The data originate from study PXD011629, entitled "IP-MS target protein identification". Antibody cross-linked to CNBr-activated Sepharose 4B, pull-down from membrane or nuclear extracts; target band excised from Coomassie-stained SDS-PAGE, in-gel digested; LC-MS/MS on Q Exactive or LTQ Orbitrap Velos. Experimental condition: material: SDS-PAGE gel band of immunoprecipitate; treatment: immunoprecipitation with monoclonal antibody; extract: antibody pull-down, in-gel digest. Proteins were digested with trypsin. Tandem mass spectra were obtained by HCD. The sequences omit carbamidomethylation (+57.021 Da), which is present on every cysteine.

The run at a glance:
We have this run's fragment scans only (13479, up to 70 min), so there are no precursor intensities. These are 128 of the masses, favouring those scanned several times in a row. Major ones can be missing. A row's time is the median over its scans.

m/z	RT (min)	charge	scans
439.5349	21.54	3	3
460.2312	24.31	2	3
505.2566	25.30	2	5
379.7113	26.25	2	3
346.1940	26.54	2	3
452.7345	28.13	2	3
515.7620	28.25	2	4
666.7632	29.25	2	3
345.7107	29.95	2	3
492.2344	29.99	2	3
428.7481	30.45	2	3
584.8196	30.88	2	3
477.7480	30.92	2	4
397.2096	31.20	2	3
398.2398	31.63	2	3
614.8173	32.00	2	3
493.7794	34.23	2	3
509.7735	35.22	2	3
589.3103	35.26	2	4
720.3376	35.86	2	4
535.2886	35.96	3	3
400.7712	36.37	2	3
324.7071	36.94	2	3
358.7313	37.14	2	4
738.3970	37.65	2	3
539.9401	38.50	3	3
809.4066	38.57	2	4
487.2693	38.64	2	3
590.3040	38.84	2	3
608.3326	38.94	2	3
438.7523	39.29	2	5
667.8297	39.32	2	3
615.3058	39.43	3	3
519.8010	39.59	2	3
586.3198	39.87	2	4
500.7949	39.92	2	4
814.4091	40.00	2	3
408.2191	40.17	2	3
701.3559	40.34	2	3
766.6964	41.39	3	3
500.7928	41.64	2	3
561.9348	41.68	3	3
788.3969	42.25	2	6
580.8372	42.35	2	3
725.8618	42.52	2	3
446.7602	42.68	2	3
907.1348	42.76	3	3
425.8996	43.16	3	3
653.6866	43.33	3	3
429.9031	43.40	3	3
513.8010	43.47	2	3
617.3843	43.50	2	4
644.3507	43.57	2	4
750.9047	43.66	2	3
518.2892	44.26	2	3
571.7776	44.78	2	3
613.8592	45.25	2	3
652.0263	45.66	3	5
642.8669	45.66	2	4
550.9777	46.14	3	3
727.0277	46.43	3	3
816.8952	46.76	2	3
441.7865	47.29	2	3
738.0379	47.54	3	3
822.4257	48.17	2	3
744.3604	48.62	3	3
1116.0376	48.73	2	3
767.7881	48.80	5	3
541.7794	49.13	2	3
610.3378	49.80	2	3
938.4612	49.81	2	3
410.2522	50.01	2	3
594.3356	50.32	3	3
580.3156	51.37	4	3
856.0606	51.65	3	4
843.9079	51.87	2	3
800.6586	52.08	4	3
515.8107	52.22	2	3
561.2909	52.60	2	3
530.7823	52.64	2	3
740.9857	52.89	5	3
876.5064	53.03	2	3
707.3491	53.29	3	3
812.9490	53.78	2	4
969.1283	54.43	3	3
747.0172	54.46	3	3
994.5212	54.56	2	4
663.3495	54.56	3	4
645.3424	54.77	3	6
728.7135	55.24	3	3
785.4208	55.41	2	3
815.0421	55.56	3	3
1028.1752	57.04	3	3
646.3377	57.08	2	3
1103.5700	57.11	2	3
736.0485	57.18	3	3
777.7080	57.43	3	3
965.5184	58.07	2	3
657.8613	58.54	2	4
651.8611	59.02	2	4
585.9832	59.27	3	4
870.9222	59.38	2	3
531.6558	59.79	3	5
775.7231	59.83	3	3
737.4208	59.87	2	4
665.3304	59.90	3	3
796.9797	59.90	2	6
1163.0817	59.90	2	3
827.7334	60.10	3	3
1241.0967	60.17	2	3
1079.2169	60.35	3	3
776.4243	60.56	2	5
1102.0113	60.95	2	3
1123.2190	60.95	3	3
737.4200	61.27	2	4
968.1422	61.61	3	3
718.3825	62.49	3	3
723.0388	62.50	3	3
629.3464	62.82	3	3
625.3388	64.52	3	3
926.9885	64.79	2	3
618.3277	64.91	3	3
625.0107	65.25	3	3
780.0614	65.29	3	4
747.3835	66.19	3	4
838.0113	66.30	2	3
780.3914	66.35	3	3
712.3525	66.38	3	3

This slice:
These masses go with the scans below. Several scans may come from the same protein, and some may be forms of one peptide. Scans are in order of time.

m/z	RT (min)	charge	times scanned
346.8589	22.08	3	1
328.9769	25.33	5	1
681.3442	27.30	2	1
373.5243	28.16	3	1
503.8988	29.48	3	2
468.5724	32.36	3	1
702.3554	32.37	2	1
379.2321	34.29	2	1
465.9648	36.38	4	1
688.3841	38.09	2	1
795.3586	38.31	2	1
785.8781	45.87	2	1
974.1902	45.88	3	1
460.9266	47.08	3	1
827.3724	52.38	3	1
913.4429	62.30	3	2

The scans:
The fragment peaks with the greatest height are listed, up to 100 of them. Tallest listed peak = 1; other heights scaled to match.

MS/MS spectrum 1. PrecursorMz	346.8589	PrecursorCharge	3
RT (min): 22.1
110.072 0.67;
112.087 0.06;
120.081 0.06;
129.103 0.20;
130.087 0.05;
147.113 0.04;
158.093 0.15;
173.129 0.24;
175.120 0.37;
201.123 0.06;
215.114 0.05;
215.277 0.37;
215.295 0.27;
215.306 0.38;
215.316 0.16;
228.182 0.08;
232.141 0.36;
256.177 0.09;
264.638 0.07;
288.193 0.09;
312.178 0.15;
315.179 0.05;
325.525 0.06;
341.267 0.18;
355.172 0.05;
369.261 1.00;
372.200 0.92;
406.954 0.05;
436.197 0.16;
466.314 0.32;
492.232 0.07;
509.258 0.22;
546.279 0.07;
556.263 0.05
Best match: RVLPHGM[+15.9949]GR
How sure: confident
Protein: FAD-dependent oxidoreductase domain-containing protein 1 (FOXRED1, Q96CU9, Homo sapiens)
Fragment ions: 110.072 [imm. H], 112.087 [imm. R-NH3], 158.093 [y_1-NH3], 175.120 [y_1], 215.114 [y_2-NH3], 228.182 [a_2], 232.141 [y_2], 256.177 [b_2], 315.179 [y_3-CH4SO], 325.525 [p-CH4SO(3+)], 341.267 [a_3], 369.261 [b_3], 372.200 [y_4-CH4SO], 436.197 [y_4], 466.314 [b_4], 509.258 [y_5-CH4SO]

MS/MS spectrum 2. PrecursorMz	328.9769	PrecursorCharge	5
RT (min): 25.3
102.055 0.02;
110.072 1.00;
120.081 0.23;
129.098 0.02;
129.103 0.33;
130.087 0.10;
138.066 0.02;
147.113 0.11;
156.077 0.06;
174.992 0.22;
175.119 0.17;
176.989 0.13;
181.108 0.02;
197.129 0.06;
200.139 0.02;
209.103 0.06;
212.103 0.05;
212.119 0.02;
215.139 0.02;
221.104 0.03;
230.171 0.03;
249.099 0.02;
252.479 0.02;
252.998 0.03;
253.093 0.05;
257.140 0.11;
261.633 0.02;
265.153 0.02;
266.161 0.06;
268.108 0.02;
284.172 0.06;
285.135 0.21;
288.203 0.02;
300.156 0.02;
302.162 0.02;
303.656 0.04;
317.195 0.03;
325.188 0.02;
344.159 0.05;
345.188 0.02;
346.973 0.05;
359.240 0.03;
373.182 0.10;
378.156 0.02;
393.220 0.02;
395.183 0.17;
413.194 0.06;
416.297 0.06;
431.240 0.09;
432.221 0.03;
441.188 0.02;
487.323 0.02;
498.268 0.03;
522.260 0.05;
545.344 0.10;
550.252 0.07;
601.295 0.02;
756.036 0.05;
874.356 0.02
Best match: HFQHHAKPNIFHK
How sure: confident
Protein: Acyl-CoA 6-desaturase (FADS2, O95864, Homo sapiens) (or a close relative)
Fragment ions: 110.072 [imm. H], 120.081 [imm. F], 129.103 [y_1-H2O], 130.087 [y_1-NH3], 147.113 [y_1], 181.108 [int. HA-CO], 200.139 [int. AK], 209.103 [int. HA], 212.103 [int. PN], 252.479 [y_6(3+)], 257.140 [a_2], 266.161 [y_2-H2O], 284.172 [y_2], 285.135 [b_2], 325.188 [int. PNI], 344.159 [b_5(2+)], 395.183 [b_3-H2O], 413.194 [b_3], 431.240 [y_3], 522.260 [a_4], 550.252 [b_4]

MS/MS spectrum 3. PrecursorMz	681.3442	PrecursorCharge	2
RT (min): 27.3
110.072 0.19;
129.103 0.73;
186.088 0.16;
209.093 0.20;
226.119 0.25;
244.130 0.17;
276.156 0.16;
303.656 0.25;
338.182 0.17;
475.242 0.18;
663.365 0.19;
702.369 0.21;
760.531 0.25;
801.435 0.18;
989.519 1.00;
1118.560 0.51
Best match: DKESTVQVHYR
How sure: confident
Protein: T-cell surface glycoprotein CD3 delta chain (CD3D, P04234, Homo sapiens)
Fragment ions: 110.072 [imm. H], 226.119 [b_2-H2O], 244.130 [b_2], 338.182 [y_2], 475.242 [y_3], 702.369 [y_5], 801.435 [y_6], 989.519 [y_8], 1118.560 [y_9]

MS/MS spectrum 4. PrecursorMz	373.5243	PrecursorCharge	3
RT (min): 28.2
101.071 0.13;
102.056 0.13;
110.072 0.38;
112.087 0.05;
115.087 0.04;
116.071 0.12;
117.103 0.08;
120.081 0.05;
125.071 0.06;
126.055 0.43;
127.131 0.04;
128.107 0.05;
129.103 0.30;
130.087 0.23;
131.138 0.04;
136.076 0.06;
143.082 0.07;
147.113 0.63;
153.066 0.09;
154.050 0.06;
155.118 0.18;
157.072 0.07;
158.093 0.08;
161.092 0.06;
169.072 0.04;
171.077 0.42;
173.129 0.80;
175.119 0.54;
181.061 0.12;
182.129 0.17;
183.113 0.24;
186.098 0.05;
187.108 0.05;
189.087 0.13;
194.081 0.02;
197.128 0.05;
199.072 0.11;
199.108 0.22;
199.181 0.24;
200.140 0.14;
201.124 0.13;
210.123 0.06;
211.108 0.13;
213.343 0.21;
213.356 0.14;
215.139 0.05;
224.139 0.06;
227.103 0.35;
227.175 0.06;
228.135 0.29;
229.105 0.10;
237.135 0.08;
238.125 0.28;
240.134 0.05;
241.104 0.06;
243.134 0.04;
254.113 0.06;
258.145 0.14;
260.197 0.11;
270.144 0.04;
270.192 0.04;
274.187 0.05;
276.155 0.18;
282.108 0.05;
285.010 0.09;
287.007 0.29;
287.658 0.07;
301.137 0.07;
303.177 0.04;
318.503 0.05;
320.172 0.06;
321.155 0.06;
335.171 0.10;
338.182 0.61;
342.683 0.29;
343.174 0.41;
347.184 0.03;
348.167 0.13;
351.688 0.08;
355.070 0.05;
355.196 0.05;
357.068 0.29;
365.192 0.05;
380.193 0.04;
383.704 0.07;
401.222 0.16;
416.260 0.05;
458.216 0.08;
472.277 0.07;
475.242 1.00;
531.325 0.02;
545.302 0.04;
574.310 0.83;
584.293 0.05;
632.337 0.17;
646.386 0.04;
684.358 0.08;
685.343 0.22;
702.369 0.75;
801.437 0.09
Compared with scan 3, this peptide measures about 243.12 Da lighter. Shared peaks include scan 3's y_2, y_3, y_5 and y_6.
Best match: ESTVQVHYR
How sure: confident
Protein: T-cell surface glycoprotein CD3 delta chain (CD3D, P04234, Homo sapiens)
Fragment ions: 101.071 [imm. Q], 102.056 [a_1], 110.072 [imm. H], 112.087 [imm. R-NH3], 136.076 [imm. Y], 158.093 [y_1-NH3], 175.119 [y_1], 189.087 [a_2], 199.072 [b_2-H2O], 238.125 [y_3(2+)], 287.658 [y_4(2+)], 320.172 [y_2-H2O], 321.155 [y_2-NH3], 338.182 [y_2], 343.174 [y_5-NH3(2+)], 351.688 [y_5(2+)], 365.192 [int. QVH], 401.222 [y_6(2+)], 458.216 [y_3-NH3], 475.242 [y_3], 574.310 [y_4], 685.343 [y_5-NH3], 702.369 [y_5], 801.437 [y_6]

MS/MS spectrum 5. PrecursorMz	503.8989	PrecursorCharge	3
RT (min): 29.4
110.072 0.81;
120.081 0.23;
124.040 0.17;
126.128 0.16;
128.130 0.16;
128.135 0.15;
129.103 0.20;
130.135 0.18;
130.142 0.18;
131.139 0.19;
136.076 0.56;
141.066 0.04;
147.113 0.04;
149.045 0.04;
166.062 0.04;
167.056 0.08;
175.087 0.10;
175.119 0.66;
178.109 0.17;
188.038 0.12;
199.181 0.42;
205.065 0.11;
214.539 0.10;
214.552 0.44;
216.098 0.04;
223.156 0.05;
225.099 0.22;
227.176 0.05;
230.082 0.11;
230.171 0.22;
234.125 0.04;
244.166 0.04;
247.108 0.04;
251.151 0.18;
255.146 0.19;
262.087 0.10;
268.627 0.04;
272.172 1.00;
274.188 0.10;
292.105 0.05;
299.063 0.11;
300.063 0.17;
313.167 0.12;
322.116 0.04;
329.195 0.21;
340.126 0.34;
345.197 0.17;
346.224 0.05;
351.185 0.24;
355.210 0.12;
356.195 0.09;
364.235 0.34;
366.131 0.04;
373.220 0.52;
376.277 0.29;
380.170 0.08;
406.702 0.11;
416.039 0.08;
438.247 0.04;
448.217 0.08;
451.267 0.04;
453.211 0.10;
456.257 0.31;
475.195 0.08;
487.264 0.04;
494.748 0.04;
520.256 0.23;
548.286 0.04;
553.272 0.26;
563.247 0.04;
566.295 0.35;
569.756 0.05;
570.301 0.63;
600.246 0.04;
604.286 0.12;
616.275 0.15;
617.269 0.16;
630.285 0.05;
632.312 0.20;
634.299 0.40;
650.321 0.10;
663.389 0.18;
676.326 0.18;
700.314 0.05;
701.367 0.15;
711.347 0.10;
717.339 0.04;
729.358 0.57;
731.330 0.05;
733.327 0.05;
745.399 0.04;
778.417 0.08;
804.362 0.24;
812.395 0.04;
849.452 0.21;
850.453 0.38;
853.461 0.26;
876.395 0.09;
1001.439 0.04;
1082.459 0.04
Best match: LLHSDYM[+15.9949]NM[+15.9949]TPR
How sure: confident
Protein: T-cell-specific surface glycoprotein CD28 (CD28, P10747, Homo sapiens)
Fragment ions: 110.072 [imm. H], 136.076 [imm. Y], 175.119 [y_1], 178.109 [y_3-H2O(2+)], 199.181 [a_2], 223.156 [int. LH-CO], 225.099 [int. HS], 227.176 [b_2], 251.151 [int. LH], 255.146 [y_2-NH3], 262.087 [int. M[+15.9949]N], 272.172 [y_2], 322.116 [int. HSD-H2O], 340.126 [int. HSD], 346.224 [b_3-H2O], 355.210 [y_3-H2O], 356.195 [y_3-NH3], 364.235 [b_3], 366.131 [int. SDY], 373.220 [y_3], 451.267 [b_4], 453.211 [int. LHSD], 456.257 [y_4-CH4SO], 520.256 [y_4], 548.286 [b_5-H2O], 566.295 [b_5], 570.301 [y_5-CH4SO], 617.269 [y_5-NH3], 634.299 [y_5], 701.367 [a_6], 711.347 [b_6-H2O], 717.339 [y_6-CH4SO], 729.358 [b_6], 812.395 [b_7-CH4SO], 876.395 [b_7], 1082.459 [y_9-CH4SO]

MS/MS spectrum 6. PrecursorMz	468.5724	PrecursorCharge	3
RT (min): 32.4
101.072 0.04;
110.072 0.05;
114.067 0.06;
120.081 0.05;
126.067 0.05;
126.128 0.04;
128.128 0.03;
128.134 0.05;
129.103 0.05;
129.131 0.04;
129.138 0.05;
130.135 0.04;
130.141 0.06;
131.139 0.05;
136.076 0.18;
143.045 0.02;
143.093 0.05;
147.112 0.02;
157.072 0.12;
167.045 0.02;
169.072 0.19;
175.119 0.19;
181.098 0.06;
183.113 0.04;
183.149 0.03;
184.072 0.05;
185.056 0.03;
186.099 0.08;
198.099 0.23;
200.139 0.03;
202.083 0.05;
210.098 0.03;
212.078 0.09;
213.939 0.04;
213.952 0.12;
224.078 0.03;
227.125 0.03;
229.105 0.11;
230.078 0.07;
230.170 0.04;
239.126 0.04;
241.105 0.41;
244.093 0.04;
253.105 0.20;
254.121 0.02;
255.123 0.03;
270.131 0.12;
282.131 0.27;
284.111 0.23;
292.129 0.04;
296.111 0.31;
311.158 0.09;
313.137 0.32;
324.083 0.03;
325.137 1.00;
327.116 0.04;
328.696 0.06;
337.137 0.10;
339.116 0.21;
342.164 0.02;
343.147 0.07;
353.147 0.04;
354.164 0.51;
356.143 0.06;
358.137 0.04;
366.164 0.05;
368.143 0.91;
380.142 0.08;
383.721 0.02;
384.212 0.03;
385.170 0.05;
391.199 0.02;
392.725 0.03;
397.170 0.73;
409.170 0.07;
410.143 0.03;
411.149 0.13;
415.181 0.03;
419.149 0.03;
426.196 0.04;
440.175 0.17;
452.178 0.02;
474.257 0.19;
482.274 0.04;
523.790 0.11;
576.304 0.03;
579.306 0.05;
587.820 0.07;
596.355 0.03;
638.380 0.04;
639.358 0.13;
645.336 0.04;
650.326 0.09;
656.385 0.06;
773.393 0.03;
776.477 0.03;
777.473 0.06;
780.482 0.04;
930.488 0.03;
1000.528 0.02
Best match: NDQVYQPLRDR
How sure: probable
Protein: T-cell surface glycoprotein CD3 delta chain (CD3D, P04234, Homo sapiens)
Fragment ions: 101.072 [imm. Q], 136.076 [imm. Y], 175.119 [y_1], 202.083 [a_2], 230.078 [b_2], 328.696 [y_5(2+)], 358.137 [b_3], 383.721 [y_6-H2O(2+)], 384.212 [y_6-NH3(2+)], 392.725 [y_6(2+)], 440.175 [b_4-NH3], 474.257 [y_7(2+)], 523.790 [y_8(2+)], 579.306 [y_9-NH3(2+)], 587.820 [y_9(2+)], 638.380 [y_5-H2O], 639.358 [y_5-NH3], 645.336 [y_10(2+)], 656.385 [y_5], 930.488 [y_7-NH3]

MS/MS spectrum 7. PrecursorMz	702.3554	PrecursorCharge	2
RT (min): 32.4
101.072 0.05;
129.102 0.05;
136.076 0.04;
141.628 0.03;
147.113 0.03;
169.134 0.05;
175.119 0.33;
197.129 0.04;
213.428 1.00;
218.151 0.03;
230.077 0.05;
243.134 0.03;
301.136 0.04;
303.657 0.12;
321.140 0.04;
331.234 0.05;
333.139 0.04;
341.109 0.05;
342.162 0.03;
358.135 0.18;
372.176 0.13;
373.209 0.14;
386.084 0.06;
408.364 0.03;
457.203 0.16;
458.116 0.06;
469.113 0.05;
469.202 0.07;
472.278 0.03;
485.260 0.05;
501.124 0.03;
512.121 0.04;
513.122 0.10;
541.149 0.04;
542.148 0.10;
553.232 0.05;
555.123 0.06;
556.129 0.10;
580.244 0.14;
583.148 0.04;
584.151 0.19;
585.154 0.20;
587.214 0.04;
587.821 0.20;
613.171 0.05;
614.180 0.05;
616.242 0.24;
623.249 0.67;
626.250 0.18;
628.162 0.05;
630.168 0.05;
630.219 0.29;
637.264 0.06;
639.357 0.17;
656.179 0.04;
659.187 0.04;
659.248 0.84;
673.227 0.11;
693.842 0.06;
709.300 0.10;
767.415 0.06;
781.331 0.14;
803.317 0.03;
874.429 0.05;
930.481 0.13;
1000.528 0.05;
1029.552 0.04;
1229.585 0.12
Same neutral mass as scan 6, in a different charge state and at about the same time. The peaks in common include that scan's b_2, b_3, y_1 and y_9(2+).
Best match: NDQVYQPLRDR
How sure: probable
Protein: T-cell surface glycoprotein CD3 delta chain (CD3D, P04234, Homo sapiens)
Fragment ions: 101.072 [imm. Q], 136.076 [imm. Y], 175.119 [y_1], 230.077 [b_2], 341.109 [b_3-NH3], 358.135 [b_3], 457.203 [b_4], 587.821 [y_9(2+)], 639.357 [y_5-NH3], 693.842 [p-NH3(2+)], 767.415 [y_6-NH3], 930.481 [y_7-NH3], 1029.552 [y_8-NH3], 1229.585 [b_10]

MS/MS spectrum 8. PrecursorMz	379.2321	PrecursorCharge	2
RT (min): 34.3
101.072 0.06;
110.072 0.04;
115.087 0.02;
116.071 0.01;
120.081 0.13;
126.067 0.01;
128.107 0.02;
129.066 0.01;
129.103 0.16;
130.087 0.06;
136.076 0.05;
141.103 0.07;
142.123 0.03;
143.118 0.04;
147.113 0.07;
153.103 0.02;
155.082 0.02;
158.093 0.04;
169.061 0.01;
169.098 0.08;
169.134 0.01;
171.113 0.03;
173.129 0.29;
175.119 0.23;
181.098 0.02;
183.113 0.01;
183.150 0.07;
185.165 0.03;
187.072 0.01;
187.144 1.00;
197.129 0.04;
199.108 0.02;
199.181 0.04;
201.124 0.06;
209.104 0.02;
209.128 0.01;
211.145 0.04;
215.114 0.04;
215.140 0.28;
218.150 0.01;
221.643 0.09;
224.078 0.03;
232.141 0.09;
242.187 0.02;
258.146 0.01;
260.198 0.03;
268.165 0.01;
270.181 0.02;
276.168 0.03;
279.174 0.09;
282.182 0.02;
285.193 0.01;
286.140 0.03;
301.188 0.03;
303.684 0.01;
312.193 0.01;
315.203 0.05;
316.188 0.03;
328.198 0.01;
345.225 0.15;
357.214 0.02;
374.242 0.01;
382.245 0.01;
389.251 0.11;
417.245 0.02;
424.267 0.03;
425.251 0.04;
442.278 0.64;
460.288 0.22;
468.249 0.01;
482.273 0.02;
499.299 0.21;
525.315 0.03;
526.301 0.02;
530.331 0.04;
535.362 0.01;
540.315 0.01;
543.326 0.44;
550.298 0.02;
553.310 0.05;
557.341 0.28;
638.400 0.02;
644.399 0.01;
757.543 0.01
Best match: TLTPLGR
How sure: confident
Protein: Serine/threonine-protein phosphatase PGAM5, mitochondrial (PGAM5, Q96HS1, Homo sapiens)
Fragment ions: 143.118 [int. LG-CO], 158.093 [y_1-NH3], 171.113 [int. LG], 175.119 [y_1], 181.098 [int. TP-H2O], 183.150 [int. PL-CO], 187.144 [a_2], 197.129 [b_2-H2O], 199.108 [int. TP], 211.145 [int. PL], 215.114 [y_2-NH3], 215.140 [b_2], 221.643 [y_4(2+)], 232.141 [y_2], 268.165 [int. PLG], 312.193 [int. LTP], 316.188 [b_3], 328.198 [y_3-NH3], 345.225 [y_3], 424.267 [y_4-H2O], 425.251 [y_4-NH3], 442.278 [y_4], 525.315 [y_5-H2O], 526.301 [y_5-NH3], 543.326 [y_5], 638.400 [y_6-H2O]

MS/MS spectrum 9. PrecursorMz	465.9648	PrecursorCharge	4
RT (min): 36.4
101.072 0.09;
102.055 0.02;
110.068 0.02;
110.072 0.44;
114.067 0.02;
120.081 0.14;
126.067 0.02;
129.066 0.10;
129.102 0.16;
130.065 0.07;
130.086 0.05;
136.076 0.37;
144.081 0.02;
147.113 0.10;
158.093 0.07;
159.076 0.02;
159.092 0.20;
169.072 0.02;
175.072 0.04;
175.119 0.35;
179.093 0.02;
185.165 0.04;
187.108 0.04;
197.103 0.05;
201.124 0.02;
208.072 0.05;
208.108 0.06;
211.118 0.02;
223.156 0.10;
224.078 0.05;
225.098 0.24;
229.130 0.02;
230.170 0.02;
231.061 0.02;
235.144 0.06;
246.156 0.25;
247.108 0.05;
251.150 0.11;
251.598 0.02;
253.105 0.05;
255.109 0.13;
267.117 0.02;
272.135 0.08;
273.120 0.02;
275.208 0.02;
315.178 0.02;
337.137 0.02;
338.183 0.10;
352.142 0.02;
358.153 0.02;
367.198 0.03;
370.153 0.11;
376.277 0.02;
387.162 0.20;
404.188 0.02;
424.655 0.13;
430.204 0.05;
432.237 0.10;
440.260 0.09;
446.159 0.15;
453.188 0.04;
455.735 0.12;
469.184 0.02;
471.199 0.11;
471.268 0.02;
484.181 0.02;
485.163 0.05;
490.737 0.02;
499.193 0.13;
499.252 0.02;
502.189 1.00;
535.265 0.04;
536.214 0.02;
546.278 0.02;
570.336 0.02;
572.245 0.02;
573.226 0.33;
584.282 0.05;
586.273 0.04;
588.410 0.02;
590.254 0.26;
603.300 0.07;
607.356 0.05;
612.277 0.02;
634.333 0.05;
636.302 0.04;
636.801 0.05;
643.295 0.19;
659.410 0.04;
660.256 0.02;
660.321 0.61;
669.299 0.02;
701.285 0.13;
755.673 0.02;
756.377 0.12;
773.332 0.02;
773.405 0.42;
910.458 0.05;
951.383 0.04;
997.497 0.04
Best match: DRDDAQYSHLGGNWAR
How sure: confident
Protein: T-cell surface glycoprotein CD3 delta chain (CD3D, P04234, Homo sapiens)
Fragment ions: 101.072 [imm. Q], 110.072 [imm. H], 136.076 [imm. Y], 158.093 [y_1-NH3], 159.092 [imm. W], 175.119 [y_1], 197.103 [int. SH-CO], 208.108 [y_3-NH3(2+)], 223.156 [int. HL-CO], 225.098 [int. SH], 229.130 [y_2-NH3], 231.061 [int. DD], 246.156 [y_2], 251.150 [int. HL], 251.598 [b_4(2+)], 255.109 [b_2-NH3], 272.135 [b_2], 338.183 [int. SHL], 358.153 [int. GNW], 387.162 [b_3], 432.237 [y_3], 455.735 [y_8(2+)], 484.181 [b_4-H2O], 485.163 [b_4-NH3], 490.737 [y_9-NH3(2+)], 499.252 [y_9(2+)], 502.189 [b_4], 536.214 [b_9-NH3(2+)], 546.278 [y_4], 573.226 [b_5], 586.273 [y_5-NH3], 603.300 [y_5], 636.302 [y_11-NH3(2+)], 636.801 [y_11-NH3(2+) iso1], 643.295 [y_6-NH3], 660.321 [y_6], 701.285 [b_6], 756.377 [y_7-NH3], 773.405 [y_7], 910.458 [y_8], 951.383 [b_8], 997.497 [y_9]

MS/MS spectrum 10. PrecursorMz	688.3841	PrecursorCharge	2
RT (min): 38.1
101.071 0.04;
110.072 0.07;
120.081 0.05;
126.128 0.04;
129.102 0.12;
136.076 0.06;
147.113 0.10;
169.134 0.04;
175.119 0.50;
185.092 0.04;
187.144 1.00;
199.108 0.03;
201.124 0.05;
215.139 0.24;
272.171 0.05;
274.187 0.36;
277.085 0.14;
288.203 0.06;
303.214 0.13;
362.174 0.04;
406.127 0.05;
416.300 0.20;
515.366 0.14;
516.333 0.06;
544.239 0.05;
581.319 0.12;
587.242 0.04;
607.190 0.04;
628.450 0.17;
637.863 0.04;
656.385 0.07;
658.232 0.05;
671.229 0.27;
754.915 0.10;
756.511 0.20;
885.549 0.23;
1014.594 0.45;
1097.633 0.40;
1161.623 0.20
Best match: TIM[+15.9949]EEQLVLKR
How sure: confident
Protein: Complex I assembly factor ACAD9, mitochondrial (ACAD9, Q9H845, Homo sapiens)
Fragment ions: 101.071 [imm. Q], 175.119 [y_1], 187.144 [a_2], 215.139 [b_2], 277.085 [int. M[+15.9949]E], 303.214 [y_2], 362.174 [b_3], 406.127 [int. M[+15.9949]EE], 416.300 [y_3], 515.366 [y_4], 581.319 [y_9(2+)], 628.450 [y_5], 637.863 [y_10(2+)], 656.385 [p-CH4SO(2+)], 756.511 [y_6], 885.549 [y_7], 1014.594 [y_8], 1097.633 [y_9-CH4SO], 1161.623 [y_9]

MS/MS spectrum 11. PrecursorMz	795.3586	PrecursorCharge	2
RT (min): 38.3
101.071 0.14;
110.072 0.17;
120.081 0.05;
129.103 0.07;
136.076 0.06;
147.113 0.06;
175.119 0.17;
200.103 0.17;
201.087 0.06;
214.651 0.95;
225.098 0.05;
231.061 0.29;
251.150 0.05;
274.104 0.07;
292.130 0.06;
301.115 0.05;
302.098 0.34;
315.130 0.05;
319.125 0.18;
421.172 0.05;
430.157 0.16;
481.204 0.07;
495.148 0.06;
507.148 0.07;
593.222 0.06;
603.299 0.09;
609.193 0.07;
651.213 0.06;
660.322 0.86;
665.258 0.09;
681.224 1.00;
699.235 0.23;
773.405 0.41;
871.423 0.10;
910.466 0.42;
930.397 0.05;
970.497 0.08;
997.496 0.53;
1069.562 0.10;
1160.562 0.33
Compared with scan 9, the neutral mass is about 271.13 Da lighter. Recurring here: scan 9's y_1, y_5, y_6, y_7, y_8 and y_9. Shifted by that mass: that scan's b_4 to 231.061 (b_2 here), b_5 to 302.098 (b_3 here), b_6 to 430.157 (b_4 here).
Best match: DDAQYSHLGGNWAR
How sure: confident
Protein: T-cell surface glycoprotein CD3 delta chain (CD3D, P04234, Homo sapiens)
Fragment ions: 101.071 [imm. Q], 110.072 [imm. H], 136.076 [imm. Y], 175.119 [y_1], 200.103 [int. AQ], 225.098 [int. SH], 231.061 [b_2], 251.150 [int. HL], 274.104 [a_3], 292.130 [int. QY], 302.098 [b_3], 315.130 [int. DAQ], 430.157 [b_4], 593.222 [b_5], 603.299 [y_5], 660.322 [y_6], 773.405 [y_7], 910.466 [y_8], 930.397 [b_8], 997.496 [y_9], 1160.562 [y_10]

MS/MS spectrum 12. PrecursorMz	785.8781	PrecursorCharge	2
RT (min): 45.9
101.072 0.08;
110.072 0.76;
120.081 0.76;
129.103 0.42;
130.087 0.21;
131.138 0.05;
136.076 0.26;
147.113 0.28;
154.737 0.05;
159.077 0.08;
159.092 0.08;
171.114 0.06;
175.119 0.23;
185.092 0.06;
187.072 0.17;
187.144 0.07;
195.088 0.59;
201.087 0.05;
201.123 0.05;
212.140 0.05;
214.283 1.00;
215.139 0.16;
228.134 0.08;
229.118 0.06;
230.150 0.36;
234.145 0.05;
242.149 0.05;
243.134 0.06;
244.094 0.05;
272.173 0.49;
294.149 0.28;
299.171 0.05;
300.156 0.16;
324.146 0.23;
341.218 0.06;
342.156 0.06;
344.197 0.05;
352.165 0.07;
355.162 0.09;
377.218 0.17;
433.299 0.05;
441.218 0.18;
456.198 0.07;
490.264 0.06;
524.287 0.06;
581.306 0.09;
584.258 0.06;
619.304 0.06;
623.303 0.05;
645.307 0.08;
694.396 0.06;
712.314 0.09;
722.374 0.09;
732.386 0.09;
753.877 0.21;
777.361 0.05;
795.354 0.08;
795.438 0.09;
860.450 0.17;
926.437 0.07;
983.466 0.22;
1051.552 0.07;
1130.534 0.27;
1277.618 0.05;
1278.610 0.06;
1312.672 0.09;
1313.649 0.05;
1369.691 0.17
Best match: HGFNQQTLGFFM[+15.9949]K
How sure: confident
Protein: CAAX prenyl protease 1 homolog (ZMPSTE24, O75844, Homo sapiens)
Fragment ions: 101.072 [imm. Q], 110.072 [imm. H], 120.081 [imm. F], 129.103 [y_1-H2O], 130.087 [y_1-NH3], 147.113 [y_1], 171.114 [int. LG], 187.144 [int. TL-CO], 195.088 [b_2], 215.139 [int. TL], 230.150 [y_2-CH4SO], 294.149 [y_2], 324.146 [b_3-H2O], 342.156 [b_3], 352.165 [int. GFF], 377.218 [y_3-CH4SO], 441.218 [y_3], 456.198 [b_4], 524.287 [y_4-CH4SO], 581.306 [y_5-CH4SO], 584.258 [b_5], 645.307 [y_5], 694.396 [y_6-CH4SO], 712.314 [b_6], 753.877 [p-CH4SO(2+)], 777.361 [p-NH3(2+)], 795.354 [b_7-H2O], 795.438 [y_7-CH4SO], 983.466 [b_9], 1051.552 [y_9-CH4SO], 1130.534 [b_10], 1277.618 [b_11], 1278.610 [b_11 iso1], 1312.672 [y_11-CH4SO], 1369.691 [y_12-CH4SO]

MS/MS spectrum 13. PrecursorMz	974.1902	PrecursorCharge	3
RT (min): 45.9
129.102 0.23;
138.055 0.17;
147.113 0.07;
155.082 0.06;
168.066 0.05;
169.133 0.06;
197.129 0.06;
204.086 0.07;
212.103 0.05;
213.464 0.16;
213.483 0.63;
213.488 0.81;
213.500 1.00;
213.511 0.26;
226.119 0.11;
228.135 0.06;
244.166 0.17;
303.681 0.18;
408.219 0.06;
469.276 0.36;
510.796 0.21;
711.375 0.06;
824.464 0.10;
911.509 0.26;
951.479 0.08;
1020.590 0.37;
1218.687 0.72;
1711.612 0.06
Best match: LNKNPGPTLELQDGPGAPTPVLNQPGAPK
How sure: probable
Protein: Ubiquitin carboxyl-terminal hydrolase 30 (USP30, Q70CQ3, Homo sapiens)
Fragment ions: 129.102 [y_1-H2O], 147.113 [y_1], 212.103 [int. GPG], 226.119 [int. PGA], 228.135 [b_2], 244.166 [y_2], 469.276 [y_5], 510.796 [y_10(2+)], 711.375 [y_7], 824.464 [y_8], 1020.590 [y_10], 1218.687 [y_12]

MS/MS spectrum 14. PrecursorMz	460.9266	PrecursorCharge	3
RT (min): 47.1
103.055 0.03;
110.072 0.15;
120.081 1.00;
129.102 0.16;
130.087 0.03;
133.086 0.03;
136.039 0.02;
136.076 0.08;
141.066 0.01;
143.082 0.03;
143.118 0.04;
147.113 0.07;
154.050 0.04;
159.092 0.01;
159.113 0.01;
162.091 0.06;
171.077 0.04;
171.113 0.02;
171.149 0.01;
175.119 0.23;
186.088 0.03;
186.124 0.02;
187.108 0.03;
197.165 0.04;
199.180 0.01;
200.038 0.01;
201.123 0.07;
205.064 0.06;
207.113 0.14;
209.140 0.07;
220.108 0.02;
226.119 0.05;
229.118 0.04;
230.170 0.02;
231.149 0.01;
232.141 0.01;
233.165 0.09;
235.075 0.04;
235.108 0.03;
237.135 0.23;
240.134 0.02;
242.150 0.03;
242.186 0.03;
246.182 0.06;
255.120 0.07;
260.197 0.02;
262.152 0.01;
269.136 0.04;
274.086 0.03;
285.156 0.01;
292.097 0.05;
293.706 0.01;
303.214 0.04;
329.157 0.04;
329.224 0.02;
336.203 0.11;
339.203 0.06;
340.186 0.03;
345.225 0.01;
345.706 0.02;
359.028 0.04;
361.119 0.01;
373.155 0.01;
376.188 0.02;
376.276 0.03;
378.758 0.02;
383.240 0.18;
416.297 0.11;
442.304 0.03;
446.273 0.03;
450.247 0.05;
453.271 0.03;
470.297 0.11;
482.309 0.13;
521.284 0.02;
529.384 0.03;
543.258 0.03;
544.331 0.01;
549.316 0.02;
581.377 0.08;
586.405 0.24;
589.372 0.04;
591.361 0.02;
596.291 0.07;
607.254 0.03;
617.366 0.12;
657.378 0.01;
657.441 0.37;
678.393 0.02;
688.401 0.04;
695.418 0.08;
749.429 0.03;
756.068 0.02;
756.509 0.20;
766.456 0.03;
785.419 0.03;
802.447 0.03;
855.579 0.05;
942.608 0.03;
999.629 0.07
Best match: FSM[+15.9949]GSVVAGLLKR
How sure: confident
Protein: Complex I assembly factor ACAD9, mitochondrial (ACAD9, Q9H845, Homo sapiens)
Fragment ions: 120.081 [imm. F], 143.118 [int. VA-CO], 159.113 [int. SV-CO], 171.113 [int. VA], 175.119 [y_1], 187.108 [int. SV], 205.064 [int. M[+15.9949]G], 207.113 [a_2], 235.075 [int. SM[+15.9949]], 235.108 [b_2], 242.150 [int. AGL], 274.086 [int. SM[+15.9949]G-H2O], 292.097 [int. SM[+15.9949]G], 293.706 [y_5(2+)], 303.214 [y_2], 329.224 [y_6(2+)], 378.758 [y_7(2+)], 416.297 [y_3], 529.384 [y_4], 586.405 [y_5], 607.254 [b_6-H2O], 657.441 [y_6], 756.509 [y_7], 855.579 [y_8], 942.608 [y_9], 999.629 [y_10]
Further peaks fit a co-eluting peptide: KLDLFANVVHVK (3+), giving 147.113 [y_1], 242.186 [b_2], 246.182 [y_2], 383.240 [y_3], 470.297 [b_4], 482.309 [y_4], 581.377 [y_5], 617.366 [b_5], 688.401 [b_6], 695.418 [y_6], 766.456 [y_7], 802.447 [b_7]

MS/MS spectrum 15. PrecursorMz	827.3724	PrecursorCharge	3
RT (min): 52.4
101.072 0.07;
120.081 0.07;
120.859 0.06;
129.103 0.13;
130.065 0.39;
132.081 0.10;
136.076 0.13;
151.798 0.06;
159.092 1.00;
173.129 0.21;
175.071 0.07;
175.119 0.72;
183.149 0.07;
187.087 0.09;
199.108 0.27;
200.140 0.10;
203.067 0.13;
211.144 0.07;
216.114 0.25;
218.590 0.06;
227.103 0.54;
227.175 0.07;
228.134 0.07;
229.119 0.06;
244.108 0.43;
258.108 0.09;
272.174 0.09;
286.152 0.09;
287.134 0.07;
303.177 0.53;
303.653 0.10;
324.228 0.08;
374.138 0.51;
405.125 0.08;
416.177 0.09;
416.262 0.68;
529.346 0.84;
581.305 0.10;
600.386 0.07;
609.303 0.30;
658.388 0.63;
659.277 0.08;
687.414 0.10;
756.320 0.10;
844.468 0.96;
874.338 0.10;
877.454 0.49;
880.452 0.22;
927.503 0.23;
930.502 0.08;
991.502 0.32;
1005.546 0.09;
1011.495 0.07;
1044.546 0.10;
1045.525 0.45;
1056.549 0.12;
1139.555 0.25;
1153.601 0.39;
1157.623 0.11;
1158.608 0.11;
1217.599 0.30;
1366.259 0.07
Best match: GWTGQESLSDSDPEM[+15.9949]WELLQR
How sure: confident
Protein: Serine hydroxymethyltransferase, mitochondrial (SHMT2, P34897, Homo sapiens)
Fragment ions: 101.072 [imm. Q], 159.092 [imm. W], 175.071 [int. SD-CO], 175.119 [y_1], 199.108 [int. PE-CO], 203.067 [int. SD], 216.114 [a_2], 227.103 [int. PE], 227.175 [int. LL], 244.108 [b_2], 258.108 [int. QE], 286.152 [y_2-NH3], 287.134 [int. TGQ], 303.177 [y_2], 374.138 [int. PEM[+15.9949]], 405.125 [int. SDSD], 416.177 [int. TGQE], 416.262 [y_3], 529.346 [y_4], 609.303 [y_9(2+)], 658.388 [y_5], 659.277 [b_6], 844.468 [y_6], 927.503 [y_7-CH4SO], 991.502 [y_7], 1056.549 [y_8-CH4SO], 1153.601 [y_9-CH4SO], 1217.599 [y_9]

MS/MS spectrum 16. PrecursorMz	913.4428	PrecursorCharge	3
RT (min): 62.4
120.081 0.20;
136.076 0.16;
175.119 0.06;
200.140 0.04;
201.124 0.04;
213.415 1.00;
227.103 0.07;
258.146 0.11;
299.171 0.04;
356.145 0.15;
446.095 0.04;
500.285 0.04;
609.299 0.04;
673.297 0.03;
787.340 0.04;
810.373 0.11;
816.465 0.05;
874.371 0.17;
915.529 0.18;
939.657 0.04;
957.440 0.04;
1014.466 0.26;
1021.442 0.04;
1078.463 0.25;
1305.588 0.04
Best match: SLGLFGLQVPEEYGGLGFSNTM[+15.9949]YSR
How sure: probable
Protein: Complex I assembly factor ACAD9, mitochondrial (ACAD9, Q9H845, Homo sapiens)
Fragment ions: 120.081 [imm. F], 136.076 [imm. Y], 175.119 [y_1], 201.124 [b_2], 227.103 [int. PE], 258.146 [b_3], 299.171 [int. GLQ], 356.145 [int. PEE], 500.285 [b_5-H2O], 609.299 [y_5-CH4SO], 673.297 [y_5], 787.340 [y_6], 810.373 [y_7-CH4SO], 816.465 [b_8], 874.371 [y_7], 915.529 [b_9], 957.440 [y_8-CH4SO], 1014.466 [y_9-CH4SO], 1021.442 [y_8], 1078.463 [y_9], 1305.588 [y_12]

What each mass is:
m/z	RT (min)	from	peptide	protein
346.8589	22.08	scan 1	RVLPHGM[+15.9949]GR	FOXRED1
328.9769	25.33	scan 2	HFQHHAKPNIFHK	FADS2 (or a close relative)
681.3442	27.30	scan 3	DKESTVQVHYR	CD3D
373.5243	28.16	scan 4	ESTVQVHYR	CD3D
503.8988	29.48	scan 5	LLHSDYM[+15.9949]NM[+15.9949]TPR	CD28
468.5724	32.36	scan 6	NDQVYQPLRDR	CD3D
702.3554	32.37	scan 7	NDQVYQPLRDR	CD3D
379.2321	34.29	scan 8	TLTPLGR	PGAM5
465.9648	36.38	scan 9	DRDDAQYSHLGGNWAR	CD3D
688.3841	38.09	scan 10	TIM[+15.9949]EEQLVLKR	ACAD9
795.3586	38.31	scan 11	DDAQYSHLGGNWAR	CD3D
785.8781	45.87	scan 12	HGFNQQTLGFFM[+15.9949]K	ZMPSTE24
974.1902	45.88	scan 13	LNKNPGPTLELQDGPGAPTPVLNQPGAPK	USP30
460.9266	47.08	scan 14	FSM[+15.9949]GSVVAGLLKR	ACAD9
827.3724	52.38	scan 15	GWTGQESLSDSDPEM[+15.9949]WELLQR	SHMT2
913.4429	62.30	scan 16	SLGLFGLQVPEEYGGLGFSNTM[+15.9949]YSR	ACAD9

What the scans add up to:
- Scans 3, 4, 6, 7, 9 and 11: 5 peptides of T-cell surface glycoprotein CD3 delta chain (CD3D, P04234, Homo sapiens). These scans cover residues 81-91 and 145-169 of its 171 residues.
- Scans 10, 14 and 16: 3 peptides of Complex I assembly factor ACAD9, mitochondrial (ACAD9, Q9H845, Homo sapiens). These scans cover residues 103-127, 305-317 and 522-532 of its 621 residues.